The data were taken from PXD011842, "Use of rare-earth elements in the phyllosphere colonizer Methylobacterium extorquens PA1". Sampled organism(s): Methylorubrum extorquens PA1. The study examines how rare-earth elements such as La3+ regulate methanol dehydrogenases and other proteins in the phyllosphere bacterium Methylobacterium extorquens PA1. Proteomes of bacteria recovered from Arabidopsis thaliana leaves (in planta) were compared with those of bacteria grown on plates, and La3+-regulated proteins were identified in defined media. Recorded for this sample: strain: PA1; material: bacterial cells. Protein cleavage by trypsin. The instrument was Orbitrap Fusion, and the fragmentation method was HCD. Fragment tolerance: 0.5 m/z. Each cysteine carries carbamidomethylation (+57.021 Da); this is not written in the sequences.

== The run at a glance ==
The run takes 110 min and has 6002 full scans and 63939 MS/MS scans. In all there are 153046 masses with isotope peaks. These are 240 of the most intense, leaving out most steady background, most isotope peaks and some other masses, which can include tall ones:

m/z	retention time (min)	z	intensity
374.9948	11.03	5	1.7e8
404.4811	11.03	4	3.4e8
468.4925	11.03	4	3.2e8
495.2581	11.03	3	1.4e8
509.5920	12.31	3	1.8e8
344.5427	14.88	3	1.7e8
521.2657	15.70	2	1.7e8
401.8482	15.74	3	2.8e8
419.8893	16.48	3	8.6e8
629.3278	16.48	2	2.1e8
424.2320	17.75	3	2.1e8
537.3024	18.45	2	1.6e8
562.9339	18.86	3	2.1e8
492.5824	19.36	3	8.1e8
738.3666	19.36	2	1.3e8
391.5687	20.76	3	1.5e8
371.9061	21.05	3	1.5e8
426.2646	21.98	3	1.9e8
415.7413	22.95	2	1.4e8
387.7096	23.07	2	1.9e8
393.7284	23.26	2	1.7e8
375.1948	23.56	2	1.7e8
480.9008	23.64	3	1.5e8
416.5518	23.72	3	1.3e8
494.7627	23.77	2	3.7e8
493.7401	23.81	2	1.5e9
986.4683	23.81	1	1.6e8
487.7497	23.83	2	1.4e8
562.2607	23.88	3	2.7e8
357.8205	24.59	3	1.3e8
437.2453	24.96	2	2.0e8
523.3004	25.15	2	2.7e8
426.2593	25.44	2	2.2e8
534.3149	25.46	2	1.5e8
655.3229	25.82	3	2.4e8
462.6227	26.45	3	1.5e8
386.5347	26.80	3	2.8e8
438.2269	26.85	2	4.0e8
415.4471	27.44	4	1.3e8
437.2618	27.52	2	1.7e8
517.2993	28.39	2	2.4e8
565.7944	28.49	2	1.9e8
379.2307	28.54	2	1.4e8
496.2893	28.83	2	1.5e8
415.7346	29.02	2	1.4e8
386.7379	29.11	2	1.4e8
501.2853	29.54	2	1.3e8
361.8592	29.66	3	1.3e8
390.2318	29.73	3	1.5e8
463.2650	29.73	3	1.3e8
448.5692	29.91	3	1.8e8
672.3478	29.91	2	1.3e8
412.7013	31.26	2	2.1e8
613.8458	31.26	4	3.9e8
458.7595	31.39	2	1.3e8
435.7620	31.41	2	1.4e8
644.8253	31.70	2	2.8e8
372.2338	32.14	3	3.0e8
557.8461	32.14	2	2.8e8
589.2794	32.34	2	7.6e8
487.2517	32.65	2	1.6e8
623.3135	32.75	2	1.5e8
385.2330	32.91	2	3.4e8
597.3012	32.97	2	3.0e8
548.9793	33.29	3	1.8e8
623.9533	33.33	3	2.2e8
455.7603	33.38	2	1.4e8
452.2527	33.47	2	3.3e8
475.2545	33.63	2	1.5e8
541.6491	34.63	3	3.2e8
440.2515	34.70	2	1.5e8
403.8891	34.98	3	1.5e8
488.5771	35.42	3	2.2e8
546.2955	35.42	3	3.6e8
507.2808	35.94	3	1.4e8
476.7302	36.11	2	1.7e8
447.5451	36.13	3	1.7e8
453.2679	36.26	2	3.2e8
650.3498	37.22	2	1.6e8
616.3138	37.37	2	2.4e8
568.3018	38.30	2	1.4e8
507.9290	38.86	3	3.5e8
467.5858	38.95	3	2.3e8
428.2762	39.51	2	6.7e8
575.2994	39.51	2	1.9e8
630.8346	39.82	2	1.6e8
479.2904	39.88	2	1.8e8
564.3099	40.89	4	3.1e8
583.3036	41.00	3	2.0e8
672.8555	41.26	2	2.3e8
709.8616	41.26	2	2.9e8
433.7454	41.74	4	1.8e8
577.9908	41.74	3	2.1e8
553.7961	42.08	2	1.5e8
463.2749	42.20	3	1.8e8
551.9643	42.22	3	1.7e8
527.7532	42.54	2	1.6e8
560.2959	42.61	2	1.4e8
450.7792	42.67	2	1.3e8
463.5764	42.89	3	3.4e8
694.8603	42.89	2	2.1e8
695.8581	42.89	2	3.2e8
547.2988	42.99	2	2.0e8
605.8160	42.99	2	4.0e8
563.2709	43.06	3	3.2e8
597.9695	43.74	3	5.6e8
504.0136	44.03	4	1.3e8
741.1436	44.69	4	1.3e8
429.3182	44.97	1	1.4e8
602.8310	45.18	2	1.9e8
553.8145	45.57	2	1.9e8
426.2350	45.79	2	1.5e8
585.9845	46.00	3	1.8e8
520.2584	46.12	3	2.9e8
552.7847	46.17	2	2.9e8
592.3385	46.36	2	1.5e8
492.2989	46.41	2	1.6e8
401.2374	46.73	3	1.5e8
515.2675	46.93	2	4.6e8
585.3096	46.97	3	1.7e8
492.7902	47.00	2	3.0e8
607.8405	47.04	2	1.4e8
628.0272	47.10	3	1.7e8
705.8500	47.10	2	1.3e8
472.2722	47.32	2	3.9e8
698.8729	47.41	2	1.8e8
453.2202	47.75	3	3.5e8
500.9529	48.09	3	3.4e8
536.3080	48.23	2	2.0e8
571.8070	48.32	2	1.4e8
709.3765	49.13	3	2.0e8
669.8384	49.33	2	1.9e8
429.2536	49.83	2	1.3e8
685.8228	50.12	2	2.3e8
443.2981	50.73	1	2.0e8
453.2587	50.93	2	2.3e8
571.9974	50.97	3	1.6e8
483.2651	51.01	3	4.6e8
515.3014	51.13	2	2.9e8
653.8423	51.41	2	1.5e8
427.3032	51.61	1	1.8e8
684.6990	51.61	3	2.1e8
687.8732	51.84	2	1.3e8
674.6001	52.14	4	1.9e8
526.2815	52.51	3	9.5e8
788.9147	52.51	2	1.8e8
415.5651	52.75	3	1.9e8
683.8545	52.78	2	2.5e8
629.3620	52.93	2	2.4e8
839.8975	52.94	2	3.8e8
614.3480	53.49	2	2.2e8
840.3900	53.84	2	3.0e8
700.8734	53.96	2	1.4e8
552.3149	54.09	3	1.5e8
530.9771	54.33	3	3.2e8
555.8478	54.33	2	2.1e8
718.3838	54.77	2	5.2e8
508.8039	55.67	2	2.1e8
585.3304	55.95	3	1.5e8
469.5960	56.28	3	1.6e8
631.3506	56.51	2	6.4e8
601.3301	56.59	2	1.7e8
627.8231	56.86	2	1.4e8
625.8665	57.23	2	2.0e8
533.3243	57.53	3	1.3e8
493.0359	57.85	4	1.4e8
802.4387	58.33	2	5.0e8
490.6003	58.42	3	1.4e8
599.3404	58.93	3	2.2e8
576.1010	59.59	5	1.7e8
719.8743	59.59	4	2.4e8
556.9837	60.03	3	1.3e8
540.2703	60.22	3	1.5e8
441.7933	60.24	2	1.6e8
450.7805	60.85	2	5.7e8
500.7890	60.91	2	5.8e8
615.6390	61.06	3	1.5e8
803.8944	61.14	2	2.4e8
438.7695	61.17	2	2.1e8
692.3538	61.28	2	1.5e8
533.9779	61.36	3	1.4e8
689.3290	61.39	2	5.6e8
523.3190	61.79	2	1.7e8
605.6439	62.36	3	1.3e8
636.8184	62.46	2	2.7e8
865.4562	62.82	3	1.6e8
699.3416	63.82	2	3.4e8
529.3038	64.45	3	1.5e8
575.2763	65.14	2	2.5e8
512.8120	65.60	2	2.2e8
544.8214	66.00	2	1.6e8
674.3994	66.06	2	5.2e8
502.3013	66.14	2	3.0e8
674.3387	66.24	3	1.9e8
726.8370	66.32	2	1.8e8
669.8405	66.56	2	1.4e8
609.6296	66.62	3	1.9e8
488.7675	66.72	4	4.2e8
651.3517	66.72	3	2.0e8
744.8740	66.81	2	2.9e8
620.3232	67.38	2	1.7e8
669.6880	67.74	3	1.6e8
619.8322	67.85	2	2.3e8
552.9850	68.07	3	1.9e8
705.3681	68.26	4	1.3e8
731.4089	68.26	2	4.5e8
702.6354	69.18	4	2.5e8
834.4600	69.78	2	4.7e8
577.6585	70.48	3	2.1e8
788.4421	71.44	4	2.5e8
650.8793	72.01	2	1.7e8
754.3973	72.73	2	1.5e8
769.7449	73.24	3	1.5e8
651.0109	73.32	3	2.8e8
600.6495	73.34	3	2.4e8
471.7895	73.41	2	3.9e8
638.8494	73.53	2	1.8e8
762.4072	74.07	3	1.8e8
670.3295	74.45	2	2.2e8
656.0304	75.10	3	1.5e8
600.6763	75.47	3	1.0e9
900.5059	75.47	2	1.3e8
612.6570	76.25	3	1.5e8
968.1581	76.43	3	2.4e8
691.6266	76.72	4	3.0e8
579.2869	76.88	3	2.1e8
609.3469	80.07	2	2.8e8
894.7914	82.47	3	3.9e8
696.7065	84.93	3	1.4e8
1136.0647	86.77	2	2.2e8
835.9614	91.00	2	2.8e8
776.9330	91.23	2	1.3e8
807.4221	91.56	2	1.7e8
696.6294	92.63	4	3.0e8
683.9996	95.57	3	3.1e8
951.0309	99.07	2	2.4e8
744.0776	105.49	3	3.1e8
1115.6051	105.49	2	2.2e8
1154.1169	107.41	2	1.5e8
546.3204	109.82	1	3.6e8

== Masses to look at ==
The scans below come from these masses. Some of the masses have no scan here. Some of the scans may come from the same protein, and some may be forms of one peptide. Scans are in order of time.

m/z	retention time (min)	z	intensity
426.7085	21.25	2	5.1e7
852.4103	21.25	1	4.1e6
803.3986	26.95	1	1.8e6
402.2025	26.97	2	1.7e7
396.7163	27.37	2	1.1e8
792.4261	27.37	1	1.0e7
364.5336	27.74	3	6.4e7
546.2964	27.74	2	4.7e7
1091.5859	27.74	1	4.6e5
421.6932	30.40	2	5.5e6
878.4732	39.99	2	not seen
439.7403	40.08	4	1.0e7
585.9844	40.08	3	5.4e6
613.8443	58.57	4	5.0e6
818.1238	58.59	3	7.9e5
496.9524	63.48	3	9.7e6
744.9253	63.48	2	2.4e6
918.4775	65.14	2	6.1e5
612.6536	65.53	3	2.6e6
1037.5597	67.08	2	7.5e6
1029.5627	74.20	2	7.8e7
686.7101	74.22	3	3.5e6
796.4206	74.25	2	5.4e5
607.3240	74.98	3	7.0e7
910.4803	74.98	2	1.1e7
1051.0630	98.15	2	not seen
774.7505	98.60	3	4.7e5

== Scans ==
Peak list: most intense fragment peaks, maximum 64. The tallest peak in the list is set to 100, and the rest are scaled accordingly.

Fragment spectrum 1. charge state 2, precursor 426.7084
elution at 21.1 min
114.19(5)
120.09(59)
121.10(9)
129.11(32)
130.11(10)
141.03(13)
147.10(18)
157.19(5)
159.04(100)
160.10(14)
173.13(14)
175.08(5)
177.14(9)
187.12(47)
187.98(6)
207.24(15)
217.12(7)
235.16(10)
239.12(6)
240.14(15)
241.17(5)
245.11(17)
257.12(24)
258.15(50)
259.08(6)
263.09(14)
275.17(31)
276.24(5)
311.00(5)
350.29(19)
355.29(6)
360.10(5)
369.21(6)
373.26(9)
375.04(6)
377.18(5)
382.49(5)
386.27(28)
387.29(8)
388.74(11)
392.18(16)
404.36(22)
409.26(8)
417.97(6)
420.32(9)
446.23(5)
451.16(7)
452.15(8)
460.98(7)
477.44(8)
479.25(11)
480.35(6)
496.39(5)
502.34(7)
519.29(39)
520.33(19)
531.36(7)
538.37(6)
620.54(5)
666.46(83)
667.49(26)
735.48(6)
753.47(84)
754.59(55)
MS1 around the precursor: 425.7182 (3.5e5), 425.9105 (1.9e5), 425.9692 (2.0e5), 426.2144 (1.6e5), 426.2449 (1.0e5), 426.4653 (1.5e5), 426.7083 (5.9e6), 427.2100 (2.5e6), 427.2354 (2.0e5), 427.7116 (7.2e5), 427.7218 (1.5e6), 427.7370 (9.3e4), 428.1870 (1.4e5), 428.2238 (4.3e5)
Best candidate: VSFDEQK
How sure: very high, 99%
Assignments:
ion	m/z
F immonium	120.09
y1-H2O+	129.11
y1+	147.10
a2+	159.04
b2+	187.12
y2-H2O+	257.12
y2+	275.17
y6++	377.18
y3-H2O+	386.27
y3-H2O+ 13C	387.29
y3+	404.36
y4-NH3+	502.34
y4+	519.29
y5+	666.46
y5+ 13C	667.49
y6-H2O+	735.48
y6+	753.47

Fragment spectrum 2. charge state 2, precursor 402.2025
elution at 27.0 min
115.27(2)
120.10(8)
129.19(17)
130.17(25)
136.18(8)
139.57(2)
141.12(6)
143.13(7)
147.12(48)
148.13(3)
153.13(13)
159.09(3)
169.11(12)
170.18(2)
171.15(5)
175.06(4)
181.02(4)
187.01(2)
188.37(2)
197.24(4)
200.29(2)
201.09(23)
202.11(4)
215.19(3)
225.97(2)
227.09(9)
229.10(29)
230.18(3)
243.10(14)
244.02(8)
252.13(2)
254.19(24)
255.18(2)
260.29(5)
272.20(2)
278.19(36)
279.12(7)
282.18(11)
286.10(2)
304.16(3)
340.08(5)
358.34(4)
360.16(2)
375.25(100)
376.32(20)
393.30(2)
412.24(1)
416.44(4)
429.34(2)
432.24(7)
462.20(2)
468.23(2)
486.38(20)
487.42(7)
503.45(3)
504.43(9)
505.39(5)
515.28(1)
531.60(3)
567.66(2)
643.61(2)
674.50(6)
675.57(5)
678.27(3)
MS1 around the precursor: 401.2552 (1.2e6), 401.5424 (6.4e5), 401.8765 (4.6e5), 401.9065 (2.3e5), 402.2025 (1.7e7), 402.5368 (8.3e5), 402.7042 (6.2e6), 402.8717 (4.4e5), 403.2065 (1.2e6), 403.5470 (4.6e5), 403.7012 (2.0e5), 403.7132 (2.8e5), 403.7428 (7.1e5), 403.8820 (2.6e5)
Best candidate: EGLEPMK
How sure: very high, 99%
Assignments:
ion	m/z
y1-H2O+	129.19
y1-NH3+	130.17
y1+	147.12
a2+	159.09
b2-H2O+	169.11
a3+	272.20
y2+	278.19
b3-H2O+	282.18
y3+	375.25
y3+ 13C	376.32
y4+	504.43

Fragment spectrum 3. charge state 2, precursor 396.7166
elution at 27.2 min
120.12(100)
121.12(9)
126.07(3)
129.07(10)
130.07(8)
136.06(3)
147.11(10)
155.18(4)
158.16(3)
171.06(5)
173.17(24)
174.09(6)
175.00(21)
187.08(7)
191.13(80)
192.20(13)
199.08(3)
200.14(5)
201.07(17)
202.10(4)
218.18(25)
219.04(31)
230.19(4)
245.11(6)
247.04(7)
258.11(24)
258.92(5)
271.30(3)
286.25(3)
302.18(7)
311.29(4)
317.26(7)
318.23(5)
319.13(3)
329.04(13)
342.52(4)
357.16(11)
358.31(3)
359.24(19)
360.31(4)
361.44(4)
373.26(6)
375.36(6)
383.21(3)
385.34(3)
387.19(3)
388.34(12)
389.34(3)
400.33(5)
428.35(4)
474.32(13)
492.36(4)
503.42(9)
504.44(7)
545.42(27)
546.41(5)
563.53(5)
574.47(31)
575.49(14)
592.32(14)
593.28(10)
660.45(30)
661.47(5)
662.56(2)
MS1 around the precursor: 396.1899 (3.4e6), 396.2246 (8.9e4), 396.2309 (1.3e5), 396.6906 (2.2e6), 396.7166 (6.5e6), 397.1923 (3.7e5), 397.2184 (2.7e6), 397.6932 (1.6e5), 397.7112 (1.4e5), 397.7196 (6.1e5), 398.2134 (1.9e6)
Best candidate: AFADAVAK
How sure: very high, 99%
Assignments:
ion	m/z
F immonium	120.12
y1-H2O+	129.07
y1+	147.11
a2+	191.13
b2-H2O+ or y2-NH3+	201.07
y2+	218.18
b2+	219.04
y3+	317.26
b4-H2O+	387.19
y4+	388.34
y4+ 13C	389.34
y5+	503.42
y6+	574.47

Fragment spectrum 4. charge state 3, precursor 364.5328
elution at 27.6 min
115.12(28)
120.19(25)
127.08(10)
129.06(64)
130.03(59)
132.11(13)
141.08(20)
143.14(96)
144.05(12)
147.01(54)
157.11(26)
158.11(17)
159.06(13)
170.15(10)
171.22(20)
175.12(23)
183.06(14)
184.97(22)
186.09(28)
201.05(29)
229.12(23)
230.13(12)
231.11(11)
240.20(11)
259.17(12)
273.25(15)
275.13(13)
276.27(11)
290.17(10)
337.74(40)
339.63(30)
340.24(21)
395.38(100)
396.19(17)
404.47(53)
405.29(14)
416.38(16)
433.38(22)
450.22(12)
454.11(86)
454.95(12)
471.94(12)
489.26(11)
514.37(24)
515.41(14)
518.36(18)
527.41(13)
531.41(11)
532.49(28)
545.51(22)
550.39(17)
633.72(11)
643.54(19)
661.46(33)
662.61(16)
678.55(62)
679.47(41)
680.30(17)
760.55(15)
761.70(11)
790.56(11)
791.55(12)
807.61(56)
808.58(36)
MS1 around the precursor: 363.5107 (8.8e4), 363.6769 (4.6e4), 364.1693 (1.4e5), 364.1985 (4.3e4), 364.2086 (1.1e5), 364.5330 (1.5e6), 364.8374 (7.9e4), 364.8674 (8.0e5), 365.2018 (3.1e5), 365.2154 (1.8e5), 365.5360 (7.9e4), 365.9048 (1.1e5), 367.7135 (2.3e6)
Best candidate: GGAVEFRVEK
How sure: very high, 99%
Assignments:
ion	m/z
b2+	115.12
F immonium	120.19
y1-H2O+	129.06
y1+	147.01
b3+	186.09
y2-NH3+	259.17
y5++	339.63
y6++	404.47
y7++	454.11
y8++	489.26
y4-NH3+	514.37
y4+	531.41
y5+	678.55
y6+	807.61
y6+ 13C	808.58

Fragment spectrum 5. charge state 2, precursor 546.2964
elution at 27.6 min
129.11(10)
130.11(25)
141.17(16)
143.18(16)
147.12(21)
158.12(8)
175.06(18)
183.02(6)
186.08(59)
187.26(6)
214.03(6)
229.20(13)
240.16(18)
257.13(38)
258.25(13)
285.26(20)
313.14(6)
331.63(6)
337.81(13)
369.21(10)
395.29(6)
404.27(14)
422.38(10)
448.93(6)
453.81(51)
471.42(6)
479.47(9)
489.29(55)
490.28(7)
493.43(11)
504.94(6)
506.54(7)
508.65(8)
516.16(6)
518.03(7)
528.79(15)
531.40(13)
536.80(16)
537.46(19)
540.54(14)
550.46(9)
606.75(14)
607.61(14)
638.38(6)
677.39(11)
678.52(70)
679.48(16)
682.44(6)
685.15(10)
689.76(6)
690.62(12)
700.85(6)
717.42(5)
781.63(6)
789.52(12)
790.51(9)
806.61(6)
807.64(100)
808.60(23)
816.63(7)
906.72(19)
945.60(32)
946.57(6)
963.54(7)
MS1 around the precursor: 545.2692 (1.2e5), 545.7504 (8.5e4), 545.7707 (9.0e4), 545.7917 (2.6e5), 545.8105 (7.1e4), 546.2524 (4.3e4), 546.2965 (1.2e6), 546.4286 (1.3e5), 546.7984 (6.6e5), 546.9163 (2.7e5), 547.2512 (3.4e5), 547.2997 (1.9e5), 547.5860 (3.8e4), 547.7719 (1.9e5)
Same neutral mass as scan 4, at another charge and at about the same time. Shared peaks include scan 4's b3+, y1+, y4+, y5+, y6+, y6++, y7++ and y8++.
Best candidate: GGAVEFRVEK
How sure: very high, 99%
Assignments:
ion	m/z
y1-H2O+	129.11
y1-NH3+	130.11
y1+	147.12
a3+	158.12
b3+	186.08
b4+	285.26
y6++	404.27
y7++	453.81
y8++	489.29
y9++	518.03
y4+	531.40
parent-H2O++	537.46
y5+	678.52
y5+ 13C	679.48
b7+	717.42
y6-H2O+	789.52
y6+	807.64
y6+ 13C	808.60
b8+	816.63
y7+	906.72
b9+	945.60
b9+ 13C	946.57

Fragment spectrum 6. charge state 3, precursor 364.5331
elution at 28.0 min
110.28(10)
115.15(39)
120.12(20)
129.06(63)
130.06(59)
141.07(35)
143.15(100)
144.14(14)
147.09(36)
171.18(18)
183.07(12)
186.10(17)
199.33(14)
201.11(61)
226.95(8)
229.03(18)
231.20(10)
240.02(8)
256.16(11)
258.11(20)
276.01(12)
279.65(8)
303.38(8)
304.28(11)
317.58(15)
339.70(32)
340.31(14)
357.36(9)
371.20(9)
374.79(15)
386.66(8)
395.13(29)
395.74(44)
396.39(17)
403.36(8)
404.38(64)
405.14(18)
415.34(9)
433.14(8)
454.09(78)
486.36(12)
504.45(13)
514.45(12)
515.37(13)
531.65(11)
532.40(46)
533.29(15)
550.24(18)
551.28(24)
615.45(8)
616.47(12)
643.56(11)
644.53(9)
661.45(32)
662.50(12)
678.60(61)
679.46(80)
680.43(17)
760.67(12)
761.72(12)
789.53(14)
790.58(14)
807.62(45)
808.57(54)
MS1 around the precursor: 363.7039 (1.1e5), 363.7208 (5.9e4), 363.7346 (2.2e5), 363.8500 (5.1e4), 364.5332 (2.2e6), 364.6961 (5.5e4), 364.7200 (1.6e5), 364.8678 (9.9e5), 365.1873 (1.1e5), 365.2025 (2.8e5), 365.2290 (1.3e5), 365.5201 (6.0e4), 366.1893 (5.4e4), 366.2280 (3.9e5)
Same neutral mass as scan 5, at another charge and at about the same time. Shared peaks include that scan's b3+, y1+, y5+, y6+, y6++ and y7++.
Best candidate: GGAVEFRVEK
How sure: very high, 99%
Assignments:
ion	m/z
b2+	115.15
F immonium	120.12
y1+	147.09
b3+	186.10
y5++	339.70
y3-H2O+	357.36
y6++	404.38
y7++	454.09
y4-NH3+	514.45
y5+	678.60
y6+	807.62

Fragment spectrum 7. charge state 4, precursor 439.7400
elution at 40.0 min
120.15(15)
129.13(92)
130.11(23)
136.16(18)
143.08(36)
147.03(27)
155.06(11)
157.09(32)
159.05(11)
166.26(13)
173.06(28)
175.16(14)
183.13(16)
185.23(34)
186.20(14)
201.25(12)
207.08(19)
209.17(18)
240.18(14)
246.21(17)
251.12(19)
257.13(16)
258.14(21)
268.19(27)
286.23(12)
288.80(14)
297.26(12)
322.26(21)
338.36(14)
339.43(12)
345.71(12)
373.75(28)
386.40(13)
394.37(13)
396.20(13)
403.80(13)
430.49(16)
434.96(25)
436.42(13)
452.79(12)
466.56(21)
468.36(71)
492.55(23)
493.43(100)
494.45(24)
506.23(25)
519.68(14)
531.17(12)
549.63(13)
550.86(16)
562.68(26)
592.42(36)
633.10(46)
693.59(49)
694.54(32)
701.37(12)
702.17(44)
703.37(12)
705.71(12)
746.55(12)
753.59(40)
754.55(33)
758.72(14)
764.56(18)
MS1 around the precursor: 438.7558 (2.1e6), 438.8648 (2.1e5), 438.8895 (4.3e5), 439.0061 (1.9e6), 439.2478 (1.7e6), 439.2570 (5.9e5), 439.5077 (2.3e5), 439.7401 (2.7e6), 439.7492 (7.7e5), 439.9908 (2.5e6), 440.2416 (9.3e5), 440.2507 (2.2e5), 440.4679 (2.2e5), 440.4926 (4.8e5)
Best candidate: AGIIHAGVGKVSFDEQK
How sure: very high, 99%
Assignments:
ion	m/z
F immonium	120.15
b2+	129.13
y13+++	468.36
b5+	492.55
b11-H2O++	493.43
y9++	519.68
y12++	633.10
y6+	753.59

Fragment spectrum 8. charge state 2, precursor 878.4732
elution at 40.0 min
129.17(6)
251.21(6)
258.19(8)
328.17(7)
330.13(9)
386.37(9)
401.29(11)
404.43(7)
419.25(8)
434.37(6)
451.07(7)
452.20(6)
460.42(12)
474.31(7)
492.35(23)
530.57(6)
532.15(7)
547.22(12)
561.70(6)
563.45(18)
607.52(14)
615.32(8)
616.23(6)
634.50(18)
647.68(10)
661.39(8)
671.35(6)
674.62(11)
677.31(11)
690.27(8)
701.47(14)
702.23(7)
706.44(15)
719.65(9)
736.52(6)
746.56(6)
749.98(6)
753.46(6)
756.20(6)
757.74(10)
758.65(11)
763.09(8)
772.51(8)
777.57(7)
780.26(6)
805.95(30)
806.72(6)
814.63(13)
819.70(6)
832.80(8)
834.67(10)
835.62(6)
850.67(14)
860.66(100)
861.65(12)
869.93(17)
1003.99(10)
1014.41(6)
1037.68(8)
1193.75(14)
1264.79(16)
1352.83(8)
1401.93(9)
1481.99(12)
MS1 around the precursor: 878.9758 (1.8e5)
Best candidate: AGIIHAGVGKVSFDEQK
How sure: very high, 99%
Assignments:
ion	m/z
y2-NH3+	258.19
y3-H2O+	386.37
y3+	404.43
b5-H2O+	474.31
b5+	492.35
b6+	563.45
y13++ or b8-H2O+	701.47
b8+	719.65
y6-NH3+	736.52
y6+	753.46
y15++	814.63
y9+	1037.68
y11+	1193.75
y12+	1264.79
b14+	1352.83
y13+	1401.93
b15+	1481.99

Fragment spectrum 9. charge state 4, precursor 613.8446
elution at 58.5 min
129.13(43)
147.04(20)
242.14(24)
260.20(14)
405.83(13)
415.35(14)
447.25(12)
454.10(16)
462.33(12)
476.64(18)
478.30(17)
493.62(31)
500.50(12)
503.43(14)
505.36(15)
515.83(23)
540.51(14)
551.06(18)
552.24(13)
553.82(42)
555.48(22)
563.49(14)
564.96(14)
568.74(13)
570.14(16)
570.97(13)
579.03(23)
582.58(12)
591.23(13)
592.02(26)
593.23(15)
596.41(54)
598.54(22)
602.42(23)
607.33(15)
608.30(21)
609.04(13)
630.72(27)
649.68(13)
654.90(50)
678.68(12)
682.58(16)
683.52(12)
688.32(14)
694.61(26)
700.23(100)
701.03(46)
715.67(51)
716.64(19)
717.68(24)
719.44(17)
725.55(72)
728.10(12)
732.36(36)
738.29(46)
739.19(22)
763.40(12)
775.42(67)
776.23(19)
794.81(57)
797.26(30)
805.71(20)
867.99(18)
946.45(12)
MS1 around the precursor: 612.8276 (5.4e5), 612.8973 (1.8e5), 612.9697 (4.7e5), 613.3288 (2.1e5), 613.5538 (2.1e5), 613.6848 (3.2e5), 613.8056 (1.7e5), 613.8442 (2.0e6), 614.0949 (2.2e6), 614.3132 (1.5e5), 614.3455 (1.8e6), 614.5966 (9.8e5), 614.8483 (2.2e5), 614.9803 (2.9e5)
Best candidate: AGIIHAGVGKVSFDEQKLVENIK
How sure: very high, 99%
Assignments:
ion	m/z
b2+	129.13
y1+	147.04
b3+ or y2-H2O+	242.14
y2+	260.20
y4+	503.43
y9++	551.06
b6+	563.49
y5+	602.42
y19+++	700.23
y6+	715.67
y6+ 13C	716.64
b8+	719.44
y12++	725.55
y22+++	794.81
b16++	805.71

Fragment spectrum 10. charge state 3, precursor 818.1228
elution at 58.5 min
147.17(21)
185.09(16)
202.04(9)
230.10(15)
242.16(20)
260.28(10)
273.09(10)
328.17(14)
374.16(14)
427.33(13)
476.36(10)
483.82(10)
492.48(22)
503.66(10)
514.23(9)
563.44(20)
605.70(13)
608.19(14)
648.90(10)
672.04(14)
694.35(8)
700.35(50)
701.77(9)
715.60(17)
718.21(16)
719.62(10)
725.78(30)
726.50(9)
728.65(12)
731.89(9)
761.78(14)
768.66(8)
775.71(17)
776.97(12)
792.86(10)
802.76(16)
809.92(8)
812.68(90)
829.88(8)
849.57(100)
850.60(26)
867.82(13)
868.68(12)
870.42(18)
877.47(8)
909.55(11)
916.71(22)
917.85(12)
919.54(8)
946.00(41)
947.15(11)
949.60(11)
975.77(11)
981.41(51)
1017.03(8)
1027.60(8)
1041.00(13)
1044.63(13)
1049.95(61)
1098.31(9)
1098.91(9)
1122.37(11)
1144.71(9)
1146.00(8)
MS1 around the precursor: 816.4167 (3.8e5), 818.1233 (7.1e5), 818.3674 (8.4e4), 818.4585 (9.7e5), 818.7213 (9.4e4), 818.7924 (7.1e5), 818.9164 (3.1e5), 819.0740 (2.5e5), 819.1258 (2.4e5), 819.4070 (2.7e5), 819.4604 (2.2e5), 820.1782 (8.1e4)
The same neutral mass as scan 9, at another charge and at about the same time. Recurring here: scan 9's b6+, b8+, y1+, y2+, y6+, y12++ and y19+++.
Best candidate: AGIIHAGVGKVSFDEQKLVENIK
How sure: very high, 99%
Assignments:
ion	m/z
y1+	147.17
b3+	242.16
y2+	260.28
y3+	374.16
b5+	492.48
b6+	563.44
y19+++	700.35
y6+	715.60
b8+	719.62
y12++	725.78
y15++	867.82
y17++	946.00
b19++	975.77
y18++	981.41
y19++	1049.95
b22-H2O++	1144.71

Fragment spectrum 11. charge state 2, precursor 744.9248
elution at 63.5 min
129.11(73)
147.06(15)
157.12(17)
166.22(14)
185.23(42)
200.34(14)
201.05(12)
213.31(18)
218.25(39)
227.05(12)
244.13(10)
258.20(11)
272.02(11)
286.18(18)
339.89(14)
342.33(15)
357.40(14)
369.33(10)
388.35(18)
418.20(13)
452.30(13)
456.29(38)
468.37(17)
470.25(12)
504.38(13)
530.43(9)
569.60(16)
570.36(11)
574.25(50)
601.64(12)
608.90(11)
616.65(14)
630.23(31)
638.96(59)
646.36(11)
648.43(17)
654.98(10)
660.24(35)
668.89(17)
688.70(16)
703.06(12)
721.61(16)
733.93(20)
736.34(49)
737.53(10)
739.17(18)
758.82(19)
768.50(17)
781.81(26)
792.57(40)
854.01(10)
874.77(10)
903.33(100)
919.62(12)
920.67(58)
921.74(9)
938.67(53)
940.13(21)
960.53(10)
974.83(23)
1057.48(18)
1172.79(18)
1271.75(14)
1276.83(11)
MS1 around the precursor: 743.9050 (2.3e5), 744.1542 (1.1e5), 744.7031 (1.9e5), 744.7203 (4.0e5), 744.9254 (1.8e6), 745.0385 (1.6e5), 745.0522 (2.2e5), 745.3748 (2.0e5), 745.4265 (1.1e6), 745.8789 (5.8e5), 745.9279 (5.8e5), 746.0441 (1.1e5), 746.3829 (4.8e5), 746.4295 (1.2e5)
Best candidate: LVENIKAFADAVAK
How sure: very high, 99%
Assignments:
ion	m/z
a2+	185.23
y2-H2O+	200.34
b2+	213.31
y2+	218.25
b3+	342.33
y4+	388.35
b4+	456.29
y6+ or y11++	574.25
y12++	638.96
y13++	688.70
y7+	721.61
parent-H2O++	736.34
b7+	768.50
y8+	792.57
y9+	920.67
y9+ 13C	921.74
b11+	1172.79
b12+	1271.75
y12+	1276.83

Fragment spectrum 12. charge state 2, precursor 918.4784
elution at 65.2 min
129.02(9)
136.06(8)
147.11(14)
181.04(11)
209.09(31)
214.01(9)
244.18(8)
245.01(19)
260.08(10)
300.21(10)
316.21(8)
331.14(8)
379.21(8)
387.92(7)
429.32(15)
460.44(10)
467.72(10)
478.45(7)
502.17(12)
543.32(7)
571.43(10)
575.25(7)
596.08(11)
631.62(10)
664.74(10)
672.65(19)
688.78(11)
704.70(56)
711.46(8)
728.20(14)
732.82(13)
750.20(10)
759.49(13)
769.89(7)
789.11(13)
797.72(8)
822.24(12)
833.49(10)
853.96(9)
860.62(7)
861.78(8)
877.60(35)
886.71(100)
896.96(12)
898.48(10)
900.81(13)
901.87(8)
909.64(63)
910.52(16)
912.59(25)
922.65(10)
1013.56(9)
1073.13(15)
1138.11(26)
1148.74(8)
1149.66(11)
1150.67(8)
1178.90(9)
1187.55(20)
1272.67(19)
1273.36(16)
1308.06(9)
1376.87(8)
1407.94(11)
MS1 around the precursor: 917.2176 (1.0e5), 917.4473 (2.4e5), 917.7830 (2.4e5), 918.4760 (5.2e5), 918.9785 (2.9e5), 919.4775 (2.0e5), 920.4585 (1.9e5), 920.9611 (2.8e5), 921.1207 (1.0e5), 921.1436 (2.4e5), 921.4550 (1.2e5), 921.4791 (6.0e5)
Best candidate: EGLEPM(+15.99)KLYAIDEAIK
How sure: very high, 99%
Assignments:
ion	m/z
Y immonium	136.06
y1+	147.11
y2+	260.08
b3+	300.21
y3+	331.14
b4+	429.32
y4+	460.44
y5+	575.25
b11++	631.62
y12++	704.70
y7+	759.49
b14++	789.11
y15++	853.96
parent-H2O++	909.64
y8+	922.65
b10+	1148.74
b12+	1376.87
y12+	1407.94

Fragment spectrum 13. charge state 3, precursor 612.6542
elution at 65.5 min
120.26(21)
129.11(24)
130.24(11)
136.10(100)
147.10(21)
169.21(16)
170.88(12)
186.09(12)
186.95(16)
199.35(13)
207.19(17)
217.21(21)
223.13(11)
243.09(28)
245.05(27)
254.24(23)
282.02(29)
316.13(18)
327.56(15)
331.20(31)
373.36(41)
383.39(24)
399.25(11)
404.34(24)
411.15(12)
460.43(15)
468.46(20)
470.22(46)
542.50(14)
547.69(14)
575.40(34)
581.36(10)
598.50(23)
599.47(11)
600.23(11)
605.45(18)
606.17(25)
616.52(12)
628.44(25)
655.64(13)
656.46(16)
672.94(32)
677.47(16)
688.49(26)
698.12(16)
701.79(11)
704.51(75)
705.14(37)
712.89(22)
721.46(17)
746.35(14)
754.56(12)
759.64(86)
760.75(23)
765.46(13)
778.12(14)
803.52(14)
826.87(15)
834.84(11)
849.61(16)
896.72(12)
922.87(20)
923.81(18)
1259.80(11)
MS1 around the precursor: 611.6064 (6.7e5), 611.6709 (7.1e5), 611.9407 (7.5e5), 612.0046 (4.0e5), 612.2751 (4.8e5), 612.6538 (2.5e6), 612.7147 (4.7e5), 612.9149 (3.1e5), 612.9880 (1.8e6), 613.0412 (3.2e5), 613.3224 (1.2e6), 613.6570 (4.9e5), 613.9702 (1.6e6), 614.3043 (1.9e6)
Same neutral mass as scan 12, in a different charge state and at about the same time. Shared peaks include that scan's y1+, y3+, y4+, y5+, y7+ and y12++.
Best candidate: EGLEPM(+15.99)KLYAIDEAIK
How sure: very high, 99%
Assignments:
ion	m/z
y1-H2O+	129.11
Y immonium	136.10
y1+	147.10
b2+	186.95
y3+	331.20
b4-H2O+	411.15
y4+	460.43
y12+++	470.22
y5+	575.40
y6+	688.49
y12++	704.51
y7+	759.64
y7+ 13C	760.75

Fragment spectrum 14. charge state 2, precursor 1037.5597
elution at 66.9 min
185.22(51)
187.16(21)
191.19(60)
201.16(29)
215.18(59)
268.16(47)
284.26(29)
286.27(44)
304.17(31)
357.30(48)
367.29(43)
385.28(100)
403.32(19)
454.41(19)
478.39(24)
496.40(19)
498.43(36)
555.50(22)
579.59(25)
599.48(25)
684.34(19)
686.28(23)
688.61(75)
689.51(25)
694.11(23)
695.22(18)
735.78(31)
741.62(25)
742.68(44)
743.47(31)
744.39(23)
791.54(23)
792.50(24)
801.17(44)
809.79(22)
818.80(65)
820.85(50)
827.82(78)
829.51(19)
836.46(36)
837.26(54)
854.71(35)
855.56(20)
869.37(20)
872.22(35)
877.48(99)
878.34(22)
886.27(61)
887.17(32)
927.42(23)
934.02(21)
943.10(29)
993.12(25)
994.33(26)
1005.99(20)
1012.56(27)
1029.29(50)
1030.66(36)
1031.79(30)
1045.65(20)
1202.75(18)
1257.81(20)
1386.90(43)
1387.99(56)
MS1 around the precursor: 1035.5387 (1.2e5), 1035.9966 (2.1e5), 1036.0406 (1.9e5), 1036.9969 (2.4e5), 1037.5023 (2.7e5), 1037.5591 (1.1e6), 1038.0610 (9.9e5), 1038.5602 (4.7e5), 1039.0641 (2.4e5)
Best candidate: IAVTSTM(+15.99)GPGVKVEPSTVLTA
How sure: high, 90%
Runners-up: IAVTSTMGP(+15.99)GVKVEPSTVLTA - very low, 10%
The peaks do not settle the modification site.
Assignments (top candidate):
ion	m/z
b2+	185.22
y2+	191.19
b3+	284.26
y3+	304.17
b4-H2O+	367.29
b4+	385.28
y4+	403.32
b5-H2O+	454.41
b6-H2O+	555.50
y7+	688.61
y7+ 13C	689.51
b14++	694.11
b15++ or y15-H2O++	742.68
b18++	886.27
b20++	993.12
b11-H2O+	1012.56
b11+	1030.66
b13+	1257.81
b14+	1386.90

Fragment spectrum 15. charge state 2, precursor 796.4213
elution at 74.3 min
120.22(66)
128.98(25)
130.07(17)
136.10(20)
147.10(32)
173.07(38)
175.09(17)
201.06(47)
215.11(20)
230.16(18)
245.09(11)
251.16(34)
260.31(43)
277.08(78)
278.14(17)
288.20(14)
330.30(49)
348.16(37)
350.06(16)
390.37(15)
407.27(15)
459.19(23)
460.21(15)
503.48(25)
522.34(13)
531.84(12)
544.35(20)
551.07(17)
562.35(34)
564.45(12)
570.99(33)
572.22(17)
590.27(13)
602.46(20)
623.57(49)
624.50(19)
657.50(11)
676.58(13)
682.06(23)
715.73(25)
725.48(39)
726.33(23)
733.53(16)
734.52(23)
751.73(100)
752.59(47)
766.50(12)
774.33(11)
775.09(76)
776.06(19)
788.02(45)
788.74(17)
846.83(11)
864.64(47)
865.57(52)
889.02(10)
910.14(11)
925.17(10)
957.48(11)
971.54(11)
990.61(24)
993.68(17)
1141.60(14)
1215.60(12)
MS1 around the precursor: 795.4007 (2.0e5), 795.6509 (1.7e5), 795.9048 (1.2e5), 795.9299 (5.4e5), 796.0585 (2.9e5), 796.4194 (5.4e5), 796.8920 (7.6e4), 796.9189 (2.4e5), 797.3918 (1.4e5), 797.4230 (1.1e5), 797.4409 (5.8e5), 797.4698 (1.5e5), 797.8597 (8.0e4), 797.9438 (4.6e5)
Against scan 10, the neutral mass is about 860.52 Da lighter. Recurring here: scan 10's y1+, y2+, y6+ and y12++. Moved by the same mass, divided by the ion's charge: scan 10's y18++ to 551.07 (y9++ here).
Best candidate: (+43.01)-VSFDEQKLVENIK
How sure: moderate, 80%
Runners-up: something else - very low, 20%
Assignments:
ion	m/z
F immonium	120.22
y1+	147.10
b2+	230.16
y2+	260.31
y4+	503.48
y9++	551.07
y5+	602.46
y11++	682.06
y6+	715.73
y12++	725.48
y8+	971.54
b8+	990.61
y10+	1215.60

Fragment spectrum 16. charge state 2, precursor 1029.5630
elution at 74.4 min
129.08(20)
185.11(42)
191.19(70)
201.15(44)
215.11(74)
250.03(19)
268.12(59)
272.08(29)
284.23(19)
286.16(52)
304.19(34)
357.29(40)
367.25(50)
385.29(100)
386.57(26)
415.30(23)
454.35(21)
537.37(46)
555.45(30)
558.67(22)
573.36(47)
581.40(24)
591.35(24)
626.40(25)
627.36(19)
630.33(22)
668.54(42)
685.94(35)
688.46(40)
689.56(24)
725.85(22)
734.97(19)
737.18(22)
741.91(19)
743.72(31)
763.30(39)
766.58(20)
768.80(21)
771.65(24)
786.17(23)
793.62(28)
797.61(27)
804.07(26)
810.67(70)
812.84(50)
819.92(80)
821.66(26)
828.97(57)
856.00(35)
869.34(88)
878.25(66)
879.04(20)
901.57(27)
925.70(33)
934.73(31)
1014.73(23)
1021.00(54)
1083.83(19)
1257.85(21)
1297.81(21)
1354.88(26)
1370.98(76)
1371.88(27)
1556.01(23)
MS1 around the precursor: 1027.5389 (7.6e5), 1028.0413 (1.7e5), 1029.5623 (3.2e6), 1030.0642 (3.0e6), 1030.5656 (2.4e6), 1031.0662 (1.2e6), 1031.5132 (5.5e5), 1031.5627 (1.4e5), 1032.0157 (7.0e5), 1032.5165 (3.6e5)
Against scan 14, this peptide measures about 15.99 Da lighter. The peaks in common include scan 14's b2+, b3+, b4+, y2+, y3+ and y7+. Moved by the same mass, divided by the ion's charge: scan 14's b14++ to 685.94, b18++ to 878.25.
Best candidate: IAVTSTMGPGVKVEPSTVLTA
How sure: very high, 99%
Assignments:
ion	m/z
b2+	185.11
y2+	191.19
b3+	284.23
y3+	304.19
a4+	357.29
b4-H2O+	367.25
b4+	385.29
b5-H2O+	454.35
b6-H2O+	555.45
b6+	573.36
y6+	591.35
b14++	685.94
y7+	688.46
y15++	743.72
b18++	878.25
b19++	934.73
y13+	1297.81
y14+	1354.88

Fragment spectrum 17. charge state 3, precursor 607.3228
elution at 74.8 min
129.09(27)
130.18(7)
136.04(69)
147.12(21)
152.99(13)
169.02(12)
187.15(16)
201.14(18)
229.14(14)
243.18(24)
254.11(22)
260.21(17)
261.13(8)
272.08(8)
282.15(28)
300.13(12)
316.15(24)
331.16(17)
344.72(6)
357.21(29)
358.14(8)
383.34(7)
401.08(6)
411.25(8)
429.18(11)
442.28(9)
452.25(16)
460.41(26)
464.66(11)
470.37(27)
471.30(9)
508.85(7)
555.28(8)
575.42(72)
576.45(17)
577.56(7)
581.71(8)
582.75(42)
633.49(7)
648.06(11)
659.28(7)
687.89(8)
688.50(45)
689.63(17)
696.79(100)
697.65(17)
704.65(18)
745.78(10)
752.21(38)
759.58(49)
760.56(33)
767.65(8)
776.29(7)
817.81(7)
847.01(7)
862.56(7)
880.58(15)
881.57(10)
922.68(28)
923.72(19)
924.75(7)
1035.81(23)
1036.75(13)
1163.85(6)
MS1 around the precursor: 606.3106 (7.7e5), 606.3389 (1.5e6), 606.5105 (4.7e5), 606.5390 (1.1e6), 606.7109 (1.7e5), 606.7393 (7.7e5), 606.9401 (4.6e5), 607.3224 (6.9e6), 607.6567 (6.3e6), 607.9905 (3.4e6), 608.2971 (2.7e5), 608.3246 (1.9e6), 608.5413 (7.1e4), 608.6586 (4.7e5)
Relative to scan 13, the neutral mass is about 15.99 Da lighter. The peaks in common include that scan's b2+, y1+, y3+, y4+, y5+, y6+ and y7+. Shifted by that mass, divided by the ion's charge: that scan's y12++ to 696.79.
Best candidate: EGLEPMKLYAIDEAIK
How sure: very high, 99%
Assignments:
ion	m/z
Y immonium	136.04
y1+	147.12
b2+	187.15
y2-NH3+	243.18
y2+	260.21
b3+	300.13
y3+	331.16
y6++	344.72
b4-H2O+	411.25
b4+	429.18
y4-H2O+	442.28
y4+	460.41
y5+	575.42
y5+ 13C	576.45
y10++	582.75
y11++	648.06
y6+	688.50
y6+ 13C	689.63
y12++	696.79
b13++	745.78
y13-H2O++	752.21
y7+	759.58
y14++	817.81
b8-H2O+	880.58
b8-H2O+ 13C	881.57
y8+	922.68
y8+ 13C	923.72
y9+	1035.81
y9+ 13C	1036.75
y10+	1163.85

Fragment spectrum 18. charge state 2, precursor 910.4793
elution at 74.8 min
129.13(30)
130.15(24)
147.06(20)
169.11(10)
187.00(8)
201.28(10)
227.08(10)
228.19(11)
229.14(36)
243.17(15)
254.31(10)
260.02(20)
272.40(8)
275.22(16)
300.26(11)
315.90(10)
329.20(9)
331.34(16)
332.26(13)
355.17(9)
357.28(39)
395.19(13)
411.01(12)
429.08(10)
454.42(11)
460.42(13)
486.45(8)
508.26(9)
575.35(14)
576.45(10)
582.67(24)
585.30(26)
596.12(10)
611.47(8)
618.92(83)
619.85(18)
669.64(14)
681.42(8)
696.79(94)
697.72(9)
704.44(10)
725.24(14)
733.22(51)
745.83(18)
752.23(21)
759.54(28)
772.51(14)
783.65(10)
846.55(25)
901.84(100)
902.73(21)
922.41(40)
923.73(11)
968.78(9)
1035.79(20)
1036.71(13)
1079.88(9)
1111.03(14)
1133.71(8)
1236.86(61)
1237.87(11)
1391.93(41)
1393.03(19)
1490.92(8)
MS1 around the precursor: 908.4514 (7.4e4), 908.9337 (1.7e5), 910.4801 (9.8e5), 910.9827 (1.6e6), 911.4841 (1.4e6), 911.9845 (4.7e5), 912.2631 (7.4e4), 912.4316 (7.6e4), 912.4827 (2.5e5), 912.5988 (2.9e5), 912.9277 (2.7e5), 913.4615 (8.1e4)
The same neutral mass as scan 17, at another charge and at about the same time. Recurring here: scan 17's y3+, y4+, y5+, y7+, y8+, y9+, y10++ and y12++.
Best candidate: EGLEPMKLYAIDEAIK
How sure: very high, 99%
Assignments:
ion	m/z
y1-H2O+	129.13
y1+	147.06
b2-H2O+	169.11
b2+	187.00
y2-NH3+	243.17
a3+	272.40
b3+	300.26
y3+	331.34
b4+	429.08
y4+	460.42
b5-H2O+	508.26
y5+	575.35
y10++	582.67
y12++	696.79
y7+	759.54
parent-H2O++	901.84
y8+	922.41
y9+	1035.79
y9+ 13C	1036.71
y12+	1391.93
y12+ 13C	1393.03

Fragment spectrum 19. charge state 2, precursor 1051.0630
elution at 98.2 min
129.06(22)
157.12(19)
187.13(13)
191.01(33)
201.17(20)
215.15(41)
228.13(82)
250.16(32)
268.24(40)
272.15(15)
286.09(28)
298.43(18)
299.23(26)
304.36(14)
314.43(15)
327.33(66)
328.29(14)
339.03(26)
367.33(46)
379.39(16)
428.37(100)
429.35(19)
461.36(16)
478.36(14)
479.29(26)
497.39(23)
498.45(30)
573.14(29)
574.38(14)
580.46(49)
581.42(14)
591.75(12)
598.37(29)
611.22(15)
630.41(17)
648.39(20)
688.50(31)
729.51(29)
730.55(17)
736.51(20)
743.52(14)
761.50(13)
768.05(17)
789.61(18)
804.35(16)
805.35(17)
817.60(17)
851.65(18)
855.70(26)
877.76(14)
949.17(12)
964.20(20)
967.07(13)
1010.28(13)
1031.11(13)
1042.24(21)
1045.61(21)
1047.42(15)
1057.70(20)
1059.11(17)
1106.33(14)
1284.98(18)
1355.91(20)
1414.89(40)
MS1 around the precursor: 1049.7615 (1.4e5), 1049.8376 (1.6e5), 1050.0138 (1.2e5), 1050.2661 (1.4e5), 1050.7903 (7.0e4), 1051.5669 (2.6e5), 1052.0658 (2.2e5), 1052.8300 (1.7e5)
Compared with scan 16, this peptide measures about 43.00 Da heavier. Recurring here: scan 16's y2+, y3+, y7+ and y15++. Shifted by that mass: that scan's b2+ to 228.13, b3+ to 327.33, b4+ to 428.37.
Best candidate: (+43.01)-IAVTSTMGPGVKVEPSTVLTA
How sure: high, 90%
Assignments:
ion	m/z
b1+	157.12
y2+	191.01
b2+	228.13
a3+	299.23
y3+	304.36
b3+	327.33
b4+	428.37
b4+ 13C	429.35
b5-H2O+	497.39
b6-H2O+	598.37
y7+	688.50
b7-H2O+	729.51
b7-H2O+ 13C	730.55
y15++	743.52
b8+	804.35
y8+	817.60
parent-H2O++	1042.24
b11+	1057.70

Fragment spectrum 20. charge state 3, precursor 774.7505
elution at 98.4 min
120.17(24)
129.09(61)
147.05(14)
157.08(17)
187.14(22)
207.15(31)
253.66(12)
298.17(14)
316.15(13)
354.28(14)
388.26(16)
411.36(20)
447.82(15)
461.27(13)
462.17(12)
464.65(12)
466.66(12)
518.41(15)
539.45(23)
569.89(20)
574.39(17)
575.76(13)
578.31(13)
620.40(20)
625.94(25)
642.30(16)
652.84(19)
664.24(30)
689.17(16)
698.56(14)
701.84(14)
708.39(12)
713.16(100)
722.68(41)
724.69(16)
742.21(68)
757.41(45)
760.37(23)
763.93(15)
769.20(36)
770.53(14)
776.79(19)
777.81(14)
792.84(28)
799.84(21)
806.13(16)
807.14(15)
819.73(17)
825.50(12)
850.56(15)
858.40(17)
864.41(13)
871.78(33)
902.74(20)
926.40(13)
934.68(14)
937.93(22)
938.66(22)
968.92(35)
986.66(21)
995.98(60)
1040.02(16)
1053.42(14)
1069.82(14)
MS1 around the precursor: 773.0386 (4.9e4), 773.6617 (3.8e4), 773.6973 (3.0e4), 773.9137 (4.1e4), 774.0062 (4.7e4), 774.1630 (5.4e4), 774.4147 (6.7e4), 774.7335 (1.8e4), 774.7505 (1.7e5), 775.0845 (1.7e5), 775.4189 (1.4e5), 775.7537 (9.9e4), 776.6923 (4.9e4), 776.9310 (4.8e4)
Best candidate: VSFDEQKLVENIKAFADAVAK
How sure: high, 90%
Assignments:
ion	m/z
F immonium	120.17
y1-H2O+	129.09
y1+	147.05
b2+	187.14
b3-H2O+	316.15
y4+	388.26
y6+ or y11++	574.39
b5+	578.31
b12++	701.84
y19+++	713.16
y20+++	742.21
y17++	937.93
b19++	1053.42

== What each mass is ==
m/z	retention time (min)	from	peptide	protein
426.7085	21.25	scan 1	VSFDEQK	rplA
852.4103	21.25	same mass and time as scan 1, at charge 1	VSFDEQK	rplA
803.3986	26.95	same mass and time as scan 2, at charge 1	EGLEPMK	rplA
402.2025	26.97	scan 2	EGLEPMK	rplA
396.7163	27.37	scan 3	AFADAVAK	rplA
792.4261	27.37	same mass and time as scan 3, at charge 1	AFADAVAK	rplA
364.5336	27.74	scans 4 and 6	GGAVEFRVEK	rplA
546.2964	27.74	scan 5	GGAVEFRVEK	rplA
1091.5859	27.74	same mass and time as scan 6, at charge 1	GGAVEFRVEK	rplA
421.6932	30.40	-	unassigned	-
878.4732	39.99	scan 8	AGIIHAGVGKVSFDEQK	rplA
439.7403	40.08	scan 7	AGIIHAGVGKVSFDEQK	rplA
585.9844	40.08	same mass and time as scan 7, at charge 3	AGIIHAGVGKVSFDEQK	rplA
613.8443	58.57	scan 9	AGIIHAGVGKVSFDEQKLVENIK	rplA
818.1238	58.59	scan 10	AGIIHAGVGKVSFDEQKLVENIK	rplA
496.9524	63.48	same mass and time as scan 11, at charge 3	LVENIKAFADAVAK	rplA
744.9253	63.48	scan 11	LVENIKAFADAVAK	rplA
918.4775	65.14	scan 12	EGLEPM(+15.99)KLYAIDEAIK	rplA
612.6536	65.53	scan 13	EGLEPM(+15.99)KLYAIDEAIK	rplA
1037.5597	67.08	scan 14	IAVTSTM(+15.99)GPGVKVEPSTVLTA (site uncertain)	rplA
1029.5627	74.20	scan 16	IAVTSTMGPGVKVEPSTVLTA	rplA
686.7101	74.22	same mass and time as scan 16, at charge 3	IAVTSTMGPGVKVEPSTVLTA	rplA
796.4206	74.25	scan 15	(+43.01)-VSFDEQKLVENIK (uncertain)	rplA, if the peptide is right
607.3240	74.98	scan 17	EGLEPMKLYAIDEAIK	rplA
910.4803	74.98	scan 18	EGLEPMKLYAIDEAIK	rplA
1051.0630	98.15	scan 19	(+43.01)-IAVTSTMGPGVKVEPSTVLTA	rplA
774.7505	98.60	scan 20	VSFDEQKLVENIKAFADAVAK	rplA

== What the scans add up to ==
- Scans 1, 2, 3, 4, 5, 6, 7, 8, 9, 10, 11, 12, 13, 14, 16, 17, 18, 19 and 20: 10 peptides of Large ribosomal subunit protein uL1 (rplA, A9W8M1, Methylorubrum extorquens). These scans cover residues 13-28, 158-198 and 212-232 of its 232 residues. Scan 15 may belong here too.